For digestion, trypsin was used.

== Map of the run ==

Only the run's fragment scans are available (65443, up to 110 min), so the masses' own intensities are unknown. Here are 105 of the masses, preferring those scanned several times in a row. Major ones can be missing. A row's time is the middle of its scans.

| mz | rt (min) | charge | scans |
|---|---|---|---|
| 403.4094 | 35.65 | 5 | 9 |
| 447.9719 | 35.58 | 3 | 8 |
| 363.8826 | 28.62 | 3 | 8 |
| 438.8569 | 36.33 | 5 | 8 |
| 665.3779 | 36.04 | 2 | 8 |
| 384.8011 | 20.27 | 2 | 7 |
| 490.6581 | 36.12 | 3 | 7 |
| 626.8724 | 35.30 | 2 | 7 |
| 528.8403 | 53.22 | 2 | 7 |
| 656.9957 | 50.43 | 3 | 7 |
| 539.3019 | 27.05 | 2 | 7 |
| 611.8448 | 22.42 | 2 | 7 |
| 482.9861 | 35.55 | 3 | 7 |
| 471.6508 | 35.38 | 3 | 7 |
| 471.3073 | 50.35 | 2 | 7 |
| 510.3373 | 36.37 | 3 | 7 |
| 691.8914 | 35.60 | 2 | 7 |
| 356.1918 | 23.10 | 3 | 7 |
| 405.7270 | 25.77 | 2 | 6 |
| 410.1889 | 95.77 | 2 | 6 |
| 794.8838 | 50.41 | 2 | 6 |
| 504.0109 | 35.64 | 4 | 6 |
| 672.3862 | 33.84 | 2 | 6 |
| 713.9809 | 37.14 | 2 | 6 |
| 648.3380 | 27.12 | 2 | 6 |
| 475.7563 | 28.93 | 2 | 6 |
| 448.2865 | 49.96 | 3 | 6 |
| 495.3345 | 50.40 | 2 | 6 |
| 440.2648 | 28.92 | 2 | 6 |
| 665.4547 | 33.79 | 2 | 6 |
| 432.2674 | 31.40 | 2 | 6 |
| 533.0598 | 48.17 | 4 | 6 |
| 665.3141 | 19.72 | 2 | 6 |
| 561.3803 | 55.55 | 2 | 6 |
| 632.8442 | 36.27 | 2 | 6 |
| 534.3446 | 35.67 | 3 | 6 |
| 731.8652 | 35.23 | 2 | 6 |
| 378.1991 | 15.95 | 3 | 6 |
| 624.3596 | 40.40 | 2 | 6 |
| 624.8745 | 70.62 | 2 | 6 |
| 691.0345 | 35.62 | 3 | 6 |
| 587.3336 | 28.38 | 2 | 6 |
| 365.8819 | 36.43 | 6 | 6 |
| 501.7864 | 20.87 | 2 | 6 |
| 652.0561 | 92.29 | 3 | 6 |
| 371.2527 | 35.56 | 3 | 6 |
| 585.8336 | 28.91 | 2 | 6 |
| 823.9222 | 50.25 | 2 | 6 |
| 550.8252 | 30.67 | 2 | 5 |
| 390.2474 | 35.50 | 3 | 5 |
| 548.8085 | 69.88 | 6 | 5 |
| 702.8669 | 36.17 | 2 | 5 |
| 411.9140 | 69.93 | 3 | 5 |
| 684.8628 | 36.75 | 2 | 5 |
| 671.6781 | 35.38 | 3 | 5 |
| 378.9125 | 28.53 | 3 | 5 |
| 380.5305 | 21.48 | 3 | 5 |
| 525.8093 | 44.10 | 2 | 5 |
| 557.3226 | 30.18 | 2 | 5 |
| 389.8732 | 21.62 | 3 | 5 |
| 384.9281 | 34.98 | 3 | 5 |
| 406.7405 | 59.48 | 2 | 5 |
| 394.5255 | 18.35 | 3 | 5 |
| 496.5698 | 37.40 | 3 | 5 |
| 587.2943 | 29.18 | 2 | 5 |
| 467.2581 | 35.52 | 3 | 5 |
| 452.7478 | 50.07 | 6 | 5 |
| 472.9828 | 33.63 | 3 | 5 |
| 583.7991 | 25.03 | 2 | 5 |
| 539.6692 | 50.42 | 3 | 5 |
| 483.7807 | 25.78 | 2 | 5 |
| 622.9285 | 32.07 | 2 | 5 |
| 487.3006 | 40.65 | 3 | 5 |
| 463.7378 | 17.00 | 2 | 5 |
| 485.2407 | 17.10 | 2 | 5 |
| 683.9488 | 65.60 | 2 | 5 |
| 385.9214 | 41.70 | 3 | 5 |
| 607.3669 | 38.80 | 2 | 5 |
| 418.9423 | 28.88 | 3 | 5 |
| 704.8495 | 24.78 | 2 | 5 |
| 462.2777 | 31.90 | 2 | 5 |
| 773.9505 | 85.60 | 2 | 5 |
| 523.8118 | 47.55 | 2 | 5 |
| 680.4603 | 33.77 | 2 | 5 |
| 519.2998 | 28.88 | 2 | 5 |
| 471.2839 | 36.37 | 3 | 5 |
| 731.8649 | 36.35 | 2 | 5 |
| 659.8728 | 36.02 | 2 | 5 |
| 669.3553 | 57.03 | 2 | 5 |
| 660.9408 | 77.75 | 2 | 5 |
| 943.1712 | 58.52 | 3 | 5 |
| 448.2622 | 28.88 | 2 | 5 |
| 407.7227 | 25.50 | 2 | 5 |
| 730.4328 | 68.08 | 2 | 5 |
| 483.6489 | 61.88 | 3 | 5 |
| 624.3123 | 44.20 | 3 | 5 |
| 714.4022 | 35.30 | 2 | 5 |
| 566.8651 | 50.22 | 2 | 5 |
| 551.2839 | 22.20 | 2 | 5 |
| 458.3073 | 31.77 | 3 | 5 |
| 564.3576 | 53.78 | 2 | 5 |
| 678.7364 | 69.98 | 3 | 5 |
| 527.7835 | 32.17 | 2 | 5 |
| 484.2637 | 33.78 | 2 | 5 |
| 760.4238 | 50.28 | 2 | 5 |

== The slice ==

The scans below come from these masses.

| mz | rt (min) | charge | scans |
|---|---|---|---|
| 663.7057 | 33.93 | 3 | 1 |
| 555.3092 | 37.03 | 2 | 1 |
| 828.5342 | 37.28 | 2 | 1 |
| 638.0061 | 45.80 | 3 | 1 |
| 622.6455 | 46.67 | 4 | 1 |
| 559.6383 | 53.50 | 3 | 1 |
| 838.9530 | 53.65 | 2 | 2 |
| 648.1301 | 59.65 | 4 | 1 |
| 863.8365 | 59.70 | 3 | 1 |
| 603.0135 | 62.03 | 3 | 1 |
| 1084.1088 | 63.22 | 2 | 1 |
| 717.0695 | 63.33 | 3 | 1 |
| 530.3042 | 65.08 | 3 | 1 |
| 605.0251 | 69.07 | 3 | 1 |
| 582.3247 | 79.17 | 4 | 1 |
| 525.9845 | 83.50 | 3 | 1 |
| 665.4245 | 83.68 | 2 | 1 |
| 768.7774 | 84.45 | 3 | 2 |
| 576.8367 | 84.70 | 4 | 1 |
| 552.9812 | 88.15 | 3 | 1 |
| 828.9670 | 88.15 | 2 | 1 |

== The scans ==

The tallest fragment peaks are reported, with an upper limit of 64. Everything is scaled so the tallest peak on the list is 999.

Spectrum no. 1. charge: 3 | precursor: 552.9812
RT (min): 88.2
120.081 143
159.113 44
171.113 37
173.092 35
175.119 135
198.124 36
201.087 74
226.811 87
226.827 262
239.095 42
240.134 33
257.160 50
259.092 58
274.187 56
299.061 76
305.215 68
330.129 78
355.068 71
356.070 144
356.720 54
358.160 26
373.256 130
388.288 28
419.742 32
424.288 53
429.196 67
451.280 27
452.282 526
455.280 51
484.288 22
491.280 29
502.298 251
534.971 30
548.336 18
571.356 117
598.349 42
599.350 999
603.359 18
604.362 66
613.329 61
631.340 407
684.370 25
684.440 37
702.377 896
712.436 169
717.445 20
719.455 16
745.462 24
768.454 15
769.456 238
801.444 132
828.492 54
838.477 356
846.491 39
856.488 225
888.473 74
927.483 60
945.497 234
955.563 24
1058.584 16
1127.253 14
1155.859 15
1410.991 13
Likeliest peptide: (tmtpro)-FFLGSVAEEVVR [0.99]
Peak identities: b2 = 599.350, y6 = 702.377, b1 = 452.282, y5 = 631.340, b5-H2O = 838.477, y4 = 502.298, b4 = 769.456, y9 = 945.497, b5 = 856.488, b3 = 712.436, imm F = 120.081, y1 = 175.119, y7 = 801.444, y3 = 373.256, a2 = 571.356, internal-AEE = 330.129, y8 = 888.473, internal-AE = 201.087, intact tag = 305.215, internal-VAEE = 429.196, y5-H2O = 613.329, y9-H2O = 927.483, internal-EE = 259.092, y2 = 274.187, a5 = 828.492, a1 = 424.288, y2-NH3 = 257.160, a3 = 684.440, internal-LG = 171.113, internal-AE-CO = 173.092, internal-EEV = 358.160, y6-H2O = 684.370, b6 = 955.563, y4-H2O = 484.288, y10 = 1058.584

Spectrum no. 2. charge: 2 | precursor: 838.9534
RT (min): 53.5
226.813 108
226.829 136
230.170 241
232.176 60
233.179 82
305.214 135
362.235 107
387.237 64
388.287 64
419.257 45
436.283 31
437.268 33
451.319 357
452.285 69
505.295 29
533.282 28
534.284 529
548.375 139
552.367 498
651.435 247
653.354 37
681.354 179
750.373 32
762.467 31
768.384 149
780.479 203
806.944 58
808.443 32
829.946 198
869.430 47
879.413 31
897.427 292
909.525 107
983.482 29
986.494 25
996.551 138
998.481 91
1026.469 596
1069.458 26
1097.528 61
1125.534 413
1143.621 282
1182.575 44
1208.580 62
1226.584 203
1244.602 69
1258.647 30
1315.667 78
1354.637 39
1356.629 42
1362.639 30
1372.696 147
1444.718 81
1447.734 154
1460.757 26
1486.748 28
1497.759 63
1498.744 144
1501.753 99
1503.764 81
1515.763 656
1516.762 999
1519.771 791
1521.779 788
Likeliest peptide: (tmtpro)-GGDFSEEVTK(tmtpro) [0.99]
Peak identities: b7 = 1026.469, b3 = 534.284, y2 = 552.367, b8 = 1125.534, y1 = 451.319, b6 = 897.427, y7 = 1143.621, y3 = 651.435, b9 = 1226.584, y4 = 780.479, precursor-H2O^2 = 829.946, b4 = 681.354, b5 = 768.384, y6 = 996.551, intact tag = 305.214, b1 = 362.235, y5 = 909.525, a7 = 998.481, y9 = 1315.667, b9-H2O = 1208.580, a6 = 869.430, b2 = 419.257, a4 = 653.354, b5-H2O = 750.373, b6-H2O = 879.413, y4-H2O = 762.467, y8 = 1258.647

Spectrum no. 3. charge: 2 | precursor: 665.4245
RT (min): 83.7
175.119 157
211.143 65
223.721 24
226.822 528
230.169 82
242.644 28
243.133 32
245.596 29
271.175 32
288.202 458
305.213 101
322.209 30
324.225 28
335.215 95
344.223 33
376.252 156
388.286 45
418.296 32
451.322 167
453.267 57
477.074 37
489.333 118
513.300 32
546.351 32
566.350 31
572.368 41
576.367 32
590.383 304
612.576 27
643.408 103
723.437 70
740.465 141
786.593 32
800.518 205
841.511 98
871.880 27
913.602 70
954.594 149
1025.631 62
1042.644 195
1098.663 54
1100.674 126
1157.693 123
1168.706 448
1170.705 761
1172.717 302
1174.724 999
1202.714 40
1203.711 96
Likeliest peptide: (tmtpro)-ALTPLLEIR [0.99]
Peak identities: y2 = 288.202, b3 = 590.383, b5 = 800.518, b7 = 1042.644, y1 = 175.119, b1 = 376.252, y8 = 954.594, y6 = 740.465, b2 = 489.333, y5 = 643.408, intact tag = 305.213, y7 = 841.511, b6 = 913.602, y6-NH3 = 723.437, internal-PLLE = 453.267, b3-H2O = 572.368, y2-NH3 = 271.175, y4-NH3 = 513.300, internal-PLLEI = 566.350, y5^2 = 322.209, internal-PLL = 324.225

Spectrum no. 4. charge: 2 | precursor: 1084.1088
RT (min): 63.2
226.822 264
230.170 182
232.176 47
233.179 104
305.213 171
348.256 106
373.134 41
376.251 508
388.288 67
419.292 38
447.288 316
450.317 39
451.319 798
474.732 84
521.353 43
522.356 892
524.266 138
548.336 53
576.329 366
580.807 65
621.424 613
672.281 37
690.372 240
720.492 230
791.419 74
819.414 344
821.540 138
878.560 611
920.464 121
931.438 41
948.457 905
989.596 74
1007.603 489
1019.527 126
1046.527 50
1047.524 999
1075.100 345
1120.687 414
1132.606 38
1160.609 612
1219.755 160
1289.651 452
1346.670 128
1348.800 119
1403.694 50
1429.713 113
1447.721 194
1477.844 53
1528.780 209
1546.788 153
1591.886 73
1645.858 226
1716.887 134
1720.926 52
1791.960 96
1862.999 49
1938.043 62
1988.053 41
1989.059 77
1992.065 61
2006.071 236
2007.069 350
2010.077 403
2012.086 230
Likeliest peptide: (tmtpro)-AAENEEVIEGTVVAK(tmtpro) [0.99]
Peak identities: b7 = 1047.524, b6 = 948.457, y2 = 522.356, y1 = 451.319, y3 = 621.424, b8 = 1160.609, y6 = 878.560, b1 = 376.251, y7 = 1007.603, b9 = 1289.651, y8 = 1120.687, b3 = 576.329, precursor-H2O^2 = 1075.100, b5 = 819.414, b2 = 447.288, b4 = 690.372, y4 = 720.492, b13 = 1645.858, b12-H2O = 1528.780, b11 = 1447.721, intact tag = 305.213, y9 = 1219.755, b12 = 1546.788, y5 = 821.540, b14 = 1716.887, b10 = 1346.670, a7 = 1019.527, a6 = 920.464, y10 = 1348.800, b11-H2O = 1429.713, a1 = 348.256, y14 = 1791.960, a5 = 791.419, y7-H2O = 989.596, y12 = 1591.886, a3 = 548.336, y11 = 1477.844, y13 = 1720.926, internal-ENE = 373.134, b6-NH3 = 931.438, a2 = 419.292

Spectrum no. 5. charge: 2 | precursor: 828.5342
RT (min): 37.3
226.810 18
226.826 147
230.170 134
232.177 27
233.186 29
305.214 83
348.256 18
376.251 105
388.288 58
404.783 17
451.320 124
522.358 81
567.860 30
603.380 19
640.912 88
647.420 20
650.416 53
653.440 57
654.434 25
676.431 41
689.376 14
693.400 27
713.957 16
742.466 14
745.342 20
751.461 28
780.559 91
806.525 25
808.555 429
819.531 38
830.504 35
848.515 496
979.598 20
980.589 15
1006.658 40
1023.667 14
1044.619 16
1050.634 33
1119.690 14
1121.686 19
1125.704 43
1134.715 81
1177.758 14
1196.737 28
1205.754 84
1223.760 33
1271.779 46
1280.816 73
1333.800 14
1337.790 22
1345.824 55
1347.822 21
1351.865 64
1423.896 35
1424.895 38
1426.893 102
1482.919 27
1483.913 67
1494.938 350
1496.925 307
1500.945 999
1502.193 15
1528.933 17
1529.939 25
Likeliest peptide: (tmtpro)-AK(tmtpro)PTQAK(tmtpro) [0.99]
Peak identities: y5 = 848.515, b2 = 808.555, y1 = 451.320, b1 = 376.251, a2 = 780.559, y6^2 = 640.912, b6 = 1205.754, intact tag = 305.214, y2 = 522.358, b5 = 1134.715, y6 = 1280.816, y3 = 650.416, b4 = 1006.658, precursor-H2O^2 = 819.531, y5-H2O = 830.504, b5^2 = 567.860, y4 = 751.461, b6^2 = 603.380, a1 = 348.256, a6 = 1177.758

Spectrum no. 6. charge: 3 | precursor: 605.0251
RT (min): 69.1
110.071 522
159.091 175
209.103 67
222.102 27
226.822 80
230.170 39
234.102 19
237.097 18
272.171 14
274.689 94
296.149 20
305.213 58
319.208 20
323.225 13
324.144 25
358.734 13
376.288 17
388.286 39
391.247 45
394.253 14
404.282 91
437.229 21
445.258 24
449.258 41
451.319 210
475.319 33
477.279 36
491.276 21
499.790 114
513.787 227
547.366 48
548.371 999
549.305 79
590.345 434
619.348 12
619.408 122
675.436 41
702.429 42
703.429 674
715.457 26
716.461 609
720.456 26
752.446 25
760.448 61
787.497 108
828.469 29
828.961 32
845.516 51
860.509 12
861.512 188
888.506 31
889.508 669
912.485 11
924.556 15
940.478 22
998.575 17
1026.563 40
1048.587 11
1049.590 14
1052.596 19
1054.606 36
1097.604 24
Likeliest peptide: (tmtpro)-VADLWHAPAPK(tmtpro) [0.99]
Peak identities: y2 = 548.371, b4 = 703.429, b5 = 889.508, y4 = 716.461, imm H = 110.071, b3 = 590.345, b6^2 = 513.787, y1 = 451.319, a5 = 861.512, imm W = 159.091, y3 = 619.408, y5 = 787.497, y2^2 = 274.689, b1 = 404.282, b7^2 = 549.305, internal-HA = 209.103, intact tag = 305.213, a4 = 675.436, b6 = 1026.563, b2 = 475.319, internal-WH = 324.144, b7 = 1097.604, internal-LWH = 437.229, internal-WH-CO = 296.149, a1 = 376.288, a6 = 998.575, y6 = 924.556, y5^2 = 394.253, y4^2 = 358.734

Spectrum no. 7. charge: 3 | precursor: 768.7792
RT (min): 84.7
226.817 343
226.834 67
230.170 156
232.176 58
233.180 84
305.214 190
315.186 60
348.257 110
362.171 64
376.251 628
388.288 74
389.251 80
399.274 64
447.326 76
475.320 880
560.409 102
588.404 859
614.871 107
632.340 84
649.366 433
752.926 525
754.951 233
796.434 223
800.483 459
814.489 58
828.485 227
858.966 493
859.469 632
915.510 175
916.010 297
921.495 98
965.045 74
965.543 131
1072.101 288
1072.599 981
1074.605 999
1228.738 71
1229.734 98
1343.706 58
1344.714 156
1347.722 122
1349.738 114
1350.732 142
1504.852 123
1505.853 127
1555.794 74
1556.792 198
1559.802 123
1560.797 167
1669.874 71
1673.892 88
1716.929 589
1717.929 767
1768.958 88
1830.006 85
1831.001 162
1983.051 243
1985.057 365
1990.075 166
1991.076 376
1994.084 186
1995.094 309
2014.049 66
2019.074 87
Likeliest peptide: (tmtpro)-AVLPDFEK(tmtpro)FPYTIR [0.99]
Peak identities: b2 = 475.320, b3 = 588.404, y11 M+1 = 1717.929, y11^2 M+1 = 859.469, b1 = 376.251, y11 = 1716.929, y9^2 = 752.926, y11^2 = 858.966, b5 = 800.483, y5 = 649.366, y12^2 M+1 = 916.010, b8^2 = 754.951, b9^2 = 828.485, y6 = 796.434, intact tag = 305.214, y12^2 = 915.510, y12 M+1 = 1831.001, y13^2 M+1 = 965.543, y9 M+1 = 1505.853, y9 = 1504.852, a1 = 348.257, y7^2 = 614.871, a3 = 560.409, y7 M+1 = 1229.734, internal-PDFEK(tmtpro) = 921.495, y12 = 1830.006, y5-NH3 = 632.340, y3 = 389.251, a2 = 447.326, y13^2 = 965.045, y7 = 1228.738, internal-PYT = 362.171

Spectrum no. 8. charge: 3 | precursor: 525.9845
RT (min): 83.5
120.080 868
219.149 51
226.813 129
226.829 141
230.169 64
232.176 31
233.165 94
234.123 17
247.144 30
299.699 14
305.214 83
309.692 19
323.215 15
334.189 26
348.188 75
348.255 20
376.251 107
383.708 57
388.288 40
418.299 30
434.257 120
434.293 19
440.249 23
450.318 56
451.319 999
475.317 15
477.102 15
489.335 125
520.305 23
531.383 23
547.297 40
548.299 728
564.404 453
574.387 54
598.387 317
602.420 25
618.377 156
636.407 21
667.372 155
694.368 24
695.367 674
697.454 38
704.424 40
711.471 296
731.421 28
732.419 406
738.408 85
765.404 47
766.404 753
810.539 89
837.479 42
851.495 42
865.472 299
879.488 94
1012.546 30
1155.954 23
Likeliest peptide: (tmtpro)-ENFAVFLK(tmtpro) [0.99]
Peak identities: y1 = 451.319, imm F = 120.080, b4 = 766.404, b2 = 548.299, b3 = 695.367, y2 = 564.404, b5 = 865.472, y3 = 711.471, a3 = 667.372, b1 = 434.257, y4 = 810.539, a4 = 738.408, intact tag = 305.214, internal-VF-CO = 219.149, a5 = 837.479, internal-VF = 247.144, b6 = 1012.546, precursor-NH3^3 = 520.305, y1-NH3 = 434.293

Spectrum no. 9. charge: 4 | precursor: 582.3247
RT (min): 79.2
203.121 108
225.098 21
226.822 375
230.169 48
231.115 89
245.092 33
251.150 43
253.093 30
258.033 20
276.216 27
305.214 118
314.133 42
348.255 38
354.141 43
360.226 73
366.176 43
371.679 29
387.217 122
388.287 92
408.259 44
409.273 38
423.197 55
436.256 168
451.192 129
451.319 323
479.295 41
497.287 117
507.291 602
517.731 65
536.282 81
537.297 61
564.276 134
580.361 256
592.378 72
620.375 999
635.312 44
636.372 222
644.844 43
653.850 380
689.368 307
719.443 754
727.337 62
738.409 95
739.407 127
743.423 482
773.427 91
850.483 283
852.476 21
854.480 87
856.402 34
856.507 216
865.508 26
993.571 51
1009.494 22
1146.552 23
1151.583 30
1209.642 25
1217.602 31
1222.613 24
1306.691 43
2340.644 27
Likeliest peptide: (tmtpro)-MAIVMVAPTDHLYEK(tmtpro) [0.99]
Peak identities: b3 = 620.375, b4 = 719.443, b2 = 507.291, y3 = 743.423, y8^2 = 653.850, y1 = 451.319, y9^2 = 689.368, b5 = 850.483, y2 = 580.361, y4 = 856.507, b1 = 436.256, internal-PTDHL = 564.276, internal-PTDH = 451.192, intact tag = 305.214, y5^2 = 497.287, internal-VM-CO = 203.121, internal-VM = 231.115, a3 = 592.378, internal-PTDHLY = 727.337, y5 = 993.571, a1 = 408.259, internal-TDH = 354.141, internal-HL = 251.150, y8-H2O^2 = 644.844, y8 = 1306.691, internal-DHL = 366.176, internal-PTD = 314.133, a2 = 479.295, internal-DH = 253.093, y7 = 1209.642, internal-DH-CO = 225.098

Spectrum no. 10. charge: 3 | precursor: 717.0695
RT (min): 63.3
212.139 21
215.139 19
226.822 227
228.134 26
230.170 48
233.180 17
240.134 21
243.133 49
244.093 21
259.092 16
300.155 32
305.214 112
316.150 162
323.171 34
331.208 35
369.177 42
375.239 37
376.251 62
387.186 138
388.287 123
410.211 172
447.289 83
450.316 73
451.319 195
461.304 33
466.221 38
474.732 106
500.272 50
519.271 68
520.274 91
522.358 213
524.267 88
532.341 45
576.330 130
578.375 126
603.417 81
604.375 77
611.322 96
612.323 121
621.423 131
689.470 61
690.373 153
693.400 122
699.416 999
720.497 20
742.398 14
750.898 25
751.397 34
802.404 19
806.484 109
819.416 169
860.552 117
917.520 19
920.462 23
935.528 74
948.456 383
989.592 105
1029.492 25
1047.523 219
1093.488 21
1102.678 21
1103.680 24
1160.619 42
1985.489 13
Compared with scan 4, the neutral mass is about 18.02 Da lighter. Recurring here: that scan's b5, b6, b7, b8, y1, y2, y3 and y4. Shifted by that mass: that scan's y6 to 860.552, y7 to 989.592, y8 to 1102.678.
Likeliest peptide: (tmtpro)-AAENEEVIEGT(-h2o)VVAK(tmtpro) [0.80] / (tmtpro)-AAENEEVIE(-h2o)GTVVAK(tmtpro) [0.10]
Peak identities for the leading candidate: b6 = 948.456, b7 = 1047.523, y2 = 522.358, y1 = 451.319, b5 = 819.416, b4 = 690.373, y3 = 621.423, b3 = 576.330, y6 = 860.552, intact tag = 305.214, y7 = 989.592, b2 = 447.289, y3-H2O = 603.417, b1 = 376.251, internal-EGT(-h2o)V = 369.177, b8 = 1160.619, internal-IEG = 300.155, y8 M+1 = 1103.680, a6 = 920.462, y8 = 1102.678, internal-GT(-h2o)V = 240.134, y4 = 720.497

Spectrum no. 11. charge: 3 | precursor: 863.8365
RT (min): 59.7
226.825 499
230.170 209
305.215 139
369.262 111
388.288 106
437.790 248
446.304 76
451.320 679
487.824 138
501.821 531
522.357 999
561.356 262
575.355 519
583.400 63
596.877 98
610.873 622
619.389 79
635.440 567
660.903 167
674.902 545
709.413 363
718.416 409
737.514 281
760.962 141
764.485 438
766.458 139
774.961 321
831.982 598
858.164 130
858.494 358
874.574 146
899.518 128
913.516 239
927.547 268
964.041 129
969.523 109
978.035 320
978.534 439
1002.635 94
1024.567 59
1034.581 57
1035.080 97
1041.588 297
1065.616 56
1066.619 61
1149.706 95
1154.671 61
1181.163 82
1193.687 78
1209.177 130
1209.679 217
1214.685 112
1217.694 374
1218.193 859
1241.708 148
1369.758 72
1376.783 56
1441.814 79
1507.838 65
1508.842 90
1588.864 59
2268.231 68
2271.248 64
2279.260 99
Likeliest peptide: (tmtpro)-K(tmtpro)HQFAQSLNYEIAK(tmtpro) [0.99]
Peak identities: y2 = 522.357, y1 = 451.320, b5^2 = 610.873, b9^2 = 831.982, y3 = 635.440, b6^2 = 674.902, b3^2 = 501.821, b4^2 = 575.355, b11^2 M+1 = 978.534, y4 = 764.485, b7^2 = 718.416, b7-H2O^2 = 709.413, precursor-NH3^3 M+1 = 858.494, b8^2 = 774.961, b11^2 = 978.035, y6 = 1041.588, b1 = 737.514, y5 = 927.547, b2^2 = 437.790, b10^2 = 913.516, y8 = 1241.708, b2 = 874.574, intact tag = 305.215, precursor-NH3^3 = 858.164, b1^2 = 369.262, b11-NH3^2 = 969.523, b12^2 M+1 = 1035.080, b4 = 1149.706, b3 = 1002.635, y9 = 1369.758, y7 = 1154.671, y6-NH3 = 1024.567, b12^2 = 1034.581

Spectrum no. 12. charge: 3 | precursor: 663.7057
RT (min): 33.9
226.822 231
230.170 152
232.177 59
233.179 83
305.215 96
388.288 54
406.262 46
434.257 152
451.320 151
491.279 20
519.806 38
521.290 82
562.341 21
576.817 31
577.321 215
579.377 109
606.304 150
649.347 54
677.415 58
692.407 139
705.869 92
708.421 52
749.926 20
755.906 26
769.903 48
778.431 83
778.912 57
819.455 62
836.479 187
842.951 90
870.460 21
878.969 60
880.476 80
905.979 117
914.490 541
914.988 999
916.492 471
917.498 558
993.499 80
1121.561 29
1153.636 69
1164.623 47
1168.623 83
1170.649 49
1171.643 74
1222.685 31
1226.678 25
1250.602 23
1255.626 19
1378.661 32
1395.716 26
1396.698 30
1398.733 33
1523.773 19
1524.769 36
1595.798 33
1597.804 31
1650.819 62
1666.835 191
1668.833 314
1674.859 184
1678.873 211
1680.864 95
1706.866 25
Likeliest peptide: (tmtpro)-EGDK(tmtpro)DQEQK(tmtpro) [0.99]
Peak identities: b5^2 = 577.321, y4 = 836.479, b1 = 434.257, y1 = 451.320, b3 = 606.304, y6^2 = 692.407, y2 = 579.377, intact tag = 305.215, b7^2 = 705.869, y8^2 = 778.431, b5 = 1153.636, y4-NH3 = 819.455, y3 = 708.421, b8^2 = 769.903, a1 = 406.262, b4^2 = 519.806, b2 = 491.279, y7^2 = 749.926

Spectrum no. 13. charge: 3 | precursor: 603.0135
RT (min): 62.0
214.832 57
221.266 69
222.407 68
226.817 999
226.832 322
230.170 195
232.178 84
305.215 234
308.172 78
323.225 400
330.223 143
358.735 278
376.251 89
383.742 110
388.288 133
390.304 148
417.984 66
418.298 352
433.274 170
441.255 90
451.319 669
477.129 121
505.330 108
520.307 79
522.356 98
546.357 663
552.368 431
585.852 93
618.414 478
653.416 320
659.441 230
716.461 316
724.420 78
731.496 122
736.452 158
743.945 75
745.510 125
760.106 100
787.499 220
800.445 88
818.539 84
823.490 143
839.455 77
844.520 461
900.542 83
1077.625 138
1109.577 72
Likeliest peptide: (tmtpro)-LQIGAGYM(ox)TTK(tmtpro) [0.99]
Peak identities: y1 = 451.319, b2 = 546.357, b6 = 844.520, y2 = 552.368, b1 = 418.298, y3 = 653.416, b4 = 716.461, intact tag = 305.215, b3 = 659.441, b5 = 787.499, y4-CH4SO = 736.452, a1 = 390.304, y4 = 800.445

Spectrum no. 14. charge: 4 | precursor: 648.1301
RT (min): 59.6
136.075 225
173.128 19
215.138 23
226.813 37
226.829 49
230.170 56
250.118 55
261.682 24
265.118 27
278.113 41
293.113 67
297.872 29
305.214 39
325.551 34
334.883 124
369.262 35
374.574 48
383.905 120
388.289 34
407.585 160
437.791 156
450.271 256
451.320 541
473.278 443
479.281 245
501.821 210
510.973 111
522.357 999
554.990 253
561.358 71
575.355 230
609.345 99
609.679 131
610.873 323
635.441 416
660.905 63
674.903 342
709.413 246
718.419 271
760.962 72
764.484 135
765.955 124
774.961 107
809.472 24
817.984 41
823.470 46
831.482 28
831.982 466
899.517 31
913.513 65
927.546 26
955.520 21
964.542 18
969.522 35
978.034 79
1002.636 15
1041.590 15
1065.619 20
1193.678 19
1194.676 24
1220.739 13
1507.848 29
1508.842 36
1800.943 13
Same neutral mass as scan 11, at another charge and at about the same time. The peaks in common include scan 11's b10^2, b11^2, y1, y2, y3, y4, y5 and y6.
Likeliest peptide: (tmtpro)-K(tmtpro)HQFAQSLNYEIAK(tmtpro) [0.99]
Peak identities: y2 = 522.357, y1 = 451.320, b9^2 = 831.982, y3 = 635.441, b6^2 = 674.903, b5^2 = 610.873, b7^2 = 718.419, b6^3 = 450.271, b9^3 = 554.990, b7-H2O^2 = 709.413, b7^3 = 479.281, b4^2 = 575.355, imm Y = 136.075, b3^2 = 501.821, b5^3 = 407.585, b2^2 = 437.791, y4 = 764.484, b10^3 M+1 = 609.679, b3^3 = 334.883, b8-H2O^2 = 765.955, b4^3 = 383.905, b8^2 = 774.961, b10^3 = 609.345, b11^2 = 978.034, internal-YE = 293.113, b10^2 = 913.513, internal-NY-CO = 250.118, b9-NH3^2 = 823.470, internal-NY = 278.113, intact tag = 305.214, b11-NH3^2 = 969.522, b1^2 = 369.262, internal-YE-CO = 265.118, y5 = 927.546, y2^2 = 261.682, b3 = 1002.636, y6 = 1041.590, b5 = 1220.739

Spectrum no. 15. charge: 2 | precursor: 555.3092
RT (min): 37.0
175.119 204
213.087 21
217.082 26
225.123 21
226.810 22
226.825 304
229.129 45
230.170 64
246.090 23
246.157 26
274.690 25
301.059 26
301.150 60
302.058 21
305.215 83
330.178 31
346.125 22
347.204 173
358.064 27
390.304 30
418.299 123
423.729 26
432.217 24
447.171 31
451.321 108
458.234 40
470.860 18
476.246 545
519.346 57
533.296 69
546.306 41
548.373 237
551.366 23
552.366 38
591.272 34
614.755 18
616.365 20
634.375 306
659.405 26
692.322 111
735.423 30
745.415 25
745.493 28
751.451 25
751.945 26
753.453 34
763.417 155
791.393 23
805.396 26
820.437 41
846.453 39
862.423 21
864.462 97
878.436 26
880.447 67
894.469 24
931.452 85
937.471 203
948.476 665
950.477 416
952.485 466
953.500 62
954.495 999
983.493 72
Likeliest peptide: (tmtpro)-LTDETAR [0.99]
Peak identities: y4 = 476.246, b3 = 634.375, y1 = 175.119, y3 = 347.204, b4 = 763.417, b1 = 418.299, y6 = 692.322, b5 = 864.462, intact tag = 305.215, b2 = 519.346, y2-NH3 = 229.129, precursor-H2O^2 = 546.306, y4-H2O = 458.234, b5-H2O = 846.453, y5 = 591.272, y3-NH3 = 330.178, internal-TDET = 447.171, a1 = 390.304, a4 = 735.423, y2 = 246.157, internal-TDE = 346.125, b3-H2O = 616.365

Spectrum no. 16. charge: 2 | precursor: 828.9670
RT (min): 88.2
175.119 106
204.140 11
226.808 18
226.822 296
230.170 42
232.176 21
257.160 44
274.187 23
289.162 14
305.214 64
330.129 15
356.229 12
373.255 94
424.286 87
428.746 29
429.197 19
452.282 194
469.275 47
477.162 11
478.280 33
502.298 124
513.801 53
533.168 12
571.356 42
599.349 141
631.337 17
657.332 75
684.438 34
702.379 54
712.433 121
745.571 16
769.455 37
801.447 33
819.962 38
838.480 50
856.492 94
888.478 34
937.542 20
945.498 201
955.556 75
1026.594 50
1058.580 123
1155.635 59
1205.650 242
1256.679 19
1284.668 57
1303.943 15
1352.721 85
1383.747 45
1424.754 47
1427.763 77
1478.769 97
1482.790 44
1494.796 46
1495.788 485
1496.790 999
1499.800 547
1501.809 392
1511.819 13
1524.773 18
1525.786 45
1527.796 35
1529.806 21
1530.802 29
The same neutral mass as scan 1, at another charge and at about the same time. Recurring here: scan 1's y3, y4, y5, y6, y7, y8, y9 and y10.
Likeliest peptide: (tmtpro)-FFLGSVAEEVVR [0.99]
Peak identities: y11 = 1205.650, y9 = 945.498, b1 = 452.282, b2 = 599.349, y4 = 502.298, y10 = 1058.580, b3 = 712.433, y1 = 175.119, b5 = 856.492, y3 = 373.255, a1 = 424.286, b6 = 955.556, intact tag = 305.214, b8 = 1155.635, b9 = 1284.668, y6 = 702.379, b5-H2O = 838.480, b7 = 1026.594, b10 = 1383.747, y2-NH3 = 257.160, a2 = 571.356, precursor-H2O^2 = 819.962, b4 = 769.455, a3 = 684.438, y8 = 888.478, y7 = 801.447, y2 = 274.187, b6-H2O = 937.542, a9 = 1256.679, internal-VAEE = 429.197, y5 = 631.337, internal-AEE = 330.129, y3-NH3 = 356.229

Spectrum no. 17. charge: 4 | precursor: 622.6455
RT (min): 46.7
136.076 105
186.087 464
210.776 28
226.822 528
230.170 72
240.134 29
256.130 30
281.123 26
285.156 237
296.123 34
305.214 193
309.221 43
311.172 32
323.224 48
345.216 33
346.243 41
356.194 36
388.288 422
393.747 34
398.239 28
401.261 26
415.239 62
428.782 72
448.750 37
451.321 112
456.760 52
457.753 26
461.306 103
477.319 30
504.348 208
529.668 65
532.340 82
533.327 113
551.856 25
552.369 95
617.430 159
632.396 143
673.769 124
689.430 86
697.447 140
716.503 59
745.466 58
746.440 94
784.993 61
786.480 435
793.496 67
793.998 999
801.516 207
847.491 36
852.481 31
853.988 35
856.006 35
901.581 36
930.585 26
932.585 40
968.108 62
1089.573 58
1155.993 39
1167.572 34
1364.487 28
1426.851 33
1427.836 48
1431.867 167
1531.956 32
Likeliest peptide: GQVLAK(tmtpro)PGTIK(tmtpro)PHTK(tmtpro) [0.99]
Peak identities: y9^2 = 793.998, b2 = 186.087, y4 = 786.480, b3 = 285.156, internal-AK(tmtpro) = 504.348, internal-PGTIK(tmtpro) = 801.516, intact tag = 305.214, internal-LAK(tmtpro) = 617.430, y11^3 = 697.447, y10^3 = 673.769, y1 = 451.321, y2 = 552.369, y3 = 689.430, y9^3 = 529.668, y9-H2O^2 = 784.993, internal-VLAK(tmtpro) = 716.503, y8^2 = 745.466, b6 = 901.581, y4^2 = 393.747, y3^2 = 345.216, internal-PGT = 256.130, b4 = 398.239

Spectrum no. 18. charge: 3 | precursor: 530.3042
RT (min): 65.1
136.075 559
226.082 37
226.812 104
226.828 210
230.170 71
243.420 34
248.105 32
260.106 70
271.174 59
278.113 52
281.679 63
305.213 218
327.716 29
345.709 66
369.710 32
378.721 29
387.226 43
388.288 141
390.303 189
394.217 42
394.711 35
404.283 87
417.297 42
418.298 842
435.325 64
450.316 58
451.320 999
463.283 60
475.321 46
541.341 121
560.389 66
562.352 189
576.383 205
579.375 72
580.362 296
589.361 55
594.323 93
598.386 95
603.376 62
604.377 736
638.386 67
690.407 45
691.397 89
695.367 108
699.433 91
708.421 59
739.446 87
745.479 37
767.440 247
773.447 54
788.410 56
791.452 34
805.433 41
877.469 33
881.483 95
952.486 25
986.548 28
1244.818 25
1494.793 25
Likeliest peptide: (tmtpro)-LWYNQEK(tmtpro) [0.98]
Peak identities: y1 = 451.320, b1 = 418.298, b2 = 604.377, imm Y = 136.075, y2 = 580.362, b3 = 767.440, intact tag = 305.213, a2 = 576.383, y2-H2O = 562.352, a1 = 390.303, b4 = 881.483, y3-NH3 = 691.397, a3 = 739.446, y3-H2O^2 = 345.709, y2-H2O^2 = 281.679, y3 = 708.421, internal-YN = 278.113, y3-H2O = 690.407, y4-NH3 = 805.433

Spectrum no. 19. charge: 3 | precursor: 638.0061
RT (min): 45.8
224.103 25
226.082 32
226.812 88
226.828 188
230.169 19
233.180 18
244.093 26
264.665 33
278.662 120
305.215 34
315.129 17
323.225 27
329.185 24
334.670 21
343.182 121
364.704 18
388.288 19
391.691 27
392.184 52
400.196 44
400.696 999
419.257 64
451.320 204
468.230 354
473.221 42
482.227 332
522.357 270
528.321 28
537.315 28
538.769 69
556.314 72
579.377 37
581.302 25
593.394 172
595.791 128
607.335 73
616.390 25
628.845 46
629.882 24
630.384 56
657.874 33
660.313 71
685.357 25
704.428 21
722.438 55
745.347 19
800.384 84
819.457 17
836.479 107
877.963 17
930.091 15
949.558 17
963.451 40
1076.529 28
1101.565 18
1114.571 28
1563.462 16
Likeliest peptide: (tmtpro)-NHEDYLNEAAK(tmtpro) [0.99]
Peak identities: b4^2 = 400.696, b5^2 = 482.227, y2 = 522.357, y1 = 451.320, y3 = 593.394, b7^2 = 595.791, b3^2 = 343.182, b2^2 = 278.662, y5 = 836.479, b4 = 800.384, b2 = 556.314, b8^2 = 660.313, b6^2 = 538.769, b1 = 419.257, y4 = 722.438, b4-NH3^2 = 392.184, b5-H2O^2 = 473.221, b5 = 963.451, intact tag = 305.215, internal-NE-H2O = 226.082, b6 = 1076.529, a2 = 528.321, b4-H2O^2 = 391.691, internal-NE = 244.093, b3 = 685.357, y4-H2O = 704.428, b3-NH3^2 = 334.670, y6 = 949.558, internal-NEA = 315.129, y5-NH3 = 819.457

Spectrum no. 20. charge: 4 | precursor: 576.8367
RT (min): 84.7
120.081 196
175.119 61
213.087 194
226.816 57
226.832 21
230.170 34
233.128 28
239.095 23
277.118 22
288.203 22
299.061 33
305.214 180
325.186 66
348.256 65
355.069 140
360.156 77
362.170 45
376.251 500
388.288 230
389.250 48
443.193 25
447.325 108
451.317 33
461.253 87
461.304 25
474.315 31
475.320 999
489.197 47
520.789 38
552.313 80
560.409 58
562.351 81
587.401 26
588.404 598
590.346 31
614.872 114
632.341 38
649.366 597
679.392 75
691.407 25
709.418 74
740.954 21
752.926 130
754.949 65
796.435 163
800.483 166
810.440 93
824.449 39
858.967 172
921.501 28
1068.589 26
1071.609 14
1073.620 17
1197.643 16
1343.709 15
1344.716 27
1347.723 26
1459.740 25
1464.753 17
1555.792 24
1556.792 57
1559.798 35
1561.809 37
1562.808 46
The same neutral mass as scan 7, at another charge and at about the same time. Shared peaks include scan 7's b5, b8^2, y3, y5, y6, y7^2, y9^2 and y11^2.
Likeliest peptide: (tmtpro)-AVLPDFEK(tmtpro)FPYTIR [0.99]
Peak identities: b2 = 475.320, b3 = 588.404, y5 = 649.366, b1 = 376.251, imm F = 120.081, internal-PD = 213.087, intact tag = 305.214, y11^2 = 858.967, b5 = 800.483, y6 = 796.435, y9^2 = 752.926, y7^2 = 614.872, a2 = 447.325, y10^2 = 810.440, internal-EK(tmtpro) = 562.351, y4 = 552.313, internal-PDF = 360.156, y8^2 = 679.392, internal-FEK(tmtpro) = 709.418, y5^2 = 325.186, b8^2 = 754.949, a1 = 348.256, y1 = 175.119, a3 = 560.409, y3 = 389.250, internal-PDFE = 489.197, internal-PYT = 362.170, internal-DFEK(tmtpro) = 824.449, y5-NH3 = 632.341, internal-PDFEK(tmtpro) = 921.501, internal-FEK(tmtpro)-H2O = 691.407, internal-FE = 277.118, y2 = 288.203

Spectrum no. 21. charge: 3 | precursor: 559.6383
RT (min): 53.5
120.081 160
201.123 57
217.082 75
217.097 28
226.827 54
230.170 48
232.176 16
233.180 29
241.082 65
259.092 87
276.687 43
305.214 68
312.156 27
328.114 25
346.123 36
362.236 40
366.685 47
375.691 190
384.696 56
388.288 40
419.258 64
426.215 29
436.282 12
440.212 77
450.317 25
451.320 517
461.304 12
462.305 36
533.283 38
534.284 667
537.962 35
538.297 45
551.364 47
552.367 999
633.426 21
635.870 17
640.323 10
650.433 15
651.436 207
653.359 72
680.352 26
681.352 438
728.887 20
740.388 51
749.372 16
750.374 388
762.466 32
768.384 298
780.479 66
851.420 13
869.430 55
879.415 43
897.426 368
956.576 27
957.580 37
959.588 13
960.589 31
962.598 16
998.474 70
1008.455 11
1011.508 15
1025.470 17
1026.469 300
The same neutral mass as scan 2, in a different charge state and at about the same time. The peaks in common include that scan's b4, b5, b6, b7, y1, y2, y3 and y4.
Likeliest peptide: (tmtpro)-GGDFSEEVTK(tmtpro) [0.99]
Peak identities: y2 = 552.367, b3 = 534.284, y1 = 451.320, b4 = 681.352, b5-H2O = 750.374, b6 = 897.426, b7 = 1026.469, b5 = 768.384, y3 = 651.436, imm F = 120.081, internal-EE = 259.092, internal-SE = 217.082, a4 = 653.359, a7 = 998.474, intact tag = 305.214, y4 = 780.479, internal-EE-H2O = 241.082, b2 = 419.258, internal-VT = 201.123, a6 = 869.430, a5 = 740.388, y2^2 = 276.687, b6-H2O = 879.415, b1 = 362.236, internal-SEE = 346.123, y4-H2O = 762.466, internal-SEE-H2O = 328.114, y3-H2O = 633.426, b7-H2O = 1008.455

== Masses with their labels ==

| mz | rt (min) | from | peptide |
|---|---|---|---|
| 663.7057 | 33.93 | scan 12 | (tmtpro)-EGDK(tmtpro)DQEQK(tmtpro) |
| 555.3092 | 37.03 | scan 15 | (tmtpro)-LTDETAR |
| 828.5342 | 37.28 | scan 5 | (tmtpro)-AK(tmtpro)PTQAK(tmtpro) |
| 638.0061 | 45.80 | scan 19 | (tmtpro)-NHEDYLNEAAK(tmtpro) |
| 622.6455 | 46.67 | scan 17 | GQVLAK(tmtpro)PGTIK(tmtpro)PHTK(tmtpro) |
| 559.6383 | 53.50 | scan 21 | (tmtpro)-GGDFSEEVTK(tmtpro) |
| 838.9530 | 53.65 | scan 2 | (tmtpro)-GGDFSEEVTK(tmtpro) |
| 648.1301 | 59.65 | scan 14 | (tmtpro)-K(tmtpro)HQFAQSLNYEIAK(tmtpro) |
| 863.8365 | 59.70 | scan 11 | (tmtpro)-K(tmtpro)HQFAQSLNYEIAK(tmtpro) |
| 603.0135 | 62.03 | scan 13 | (tmtpro)-LQIGAGYM(ox)TTK(tmtpro) |
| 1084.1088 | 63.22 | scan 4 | (tmtpro)-AAENEEVIEGTVVAK(tmtpro) |
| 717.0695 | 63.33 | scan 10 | (tmtpro)-AAENEEVIEGT(-h2o)VVAK(tmtpro) (site uncertain) |
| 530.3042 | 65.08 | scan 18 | (tmtpro)-LWYNQEK(tmtpro) |
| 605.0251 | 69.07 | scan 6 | (tmtpro)-VADLWHAPAPK(tmtpro) |
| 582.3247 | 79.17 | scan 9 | (tmtpro)-MAIVMVAPTDHLYEK(tmtpro) |
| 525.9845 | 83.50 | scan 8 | (tmtpro)-ENFAVFLK(tmtpro) |
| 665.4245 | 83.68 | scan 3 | (tmtpro)-ALTPLLEIR |
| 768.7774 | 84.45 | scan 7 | (tmtpro)-AVLPDFEK(tmtpro)FPYTIR |
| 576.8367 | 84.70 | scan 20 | (tmtpro)-AVLPDFEK(tmtpro)FPYTIR |
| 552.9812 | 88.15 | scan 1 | (tmtpro)-FFLGSVAEEVVR |
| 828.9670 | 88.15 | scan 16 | (tmtpro)-FFLGSVAEEVVR |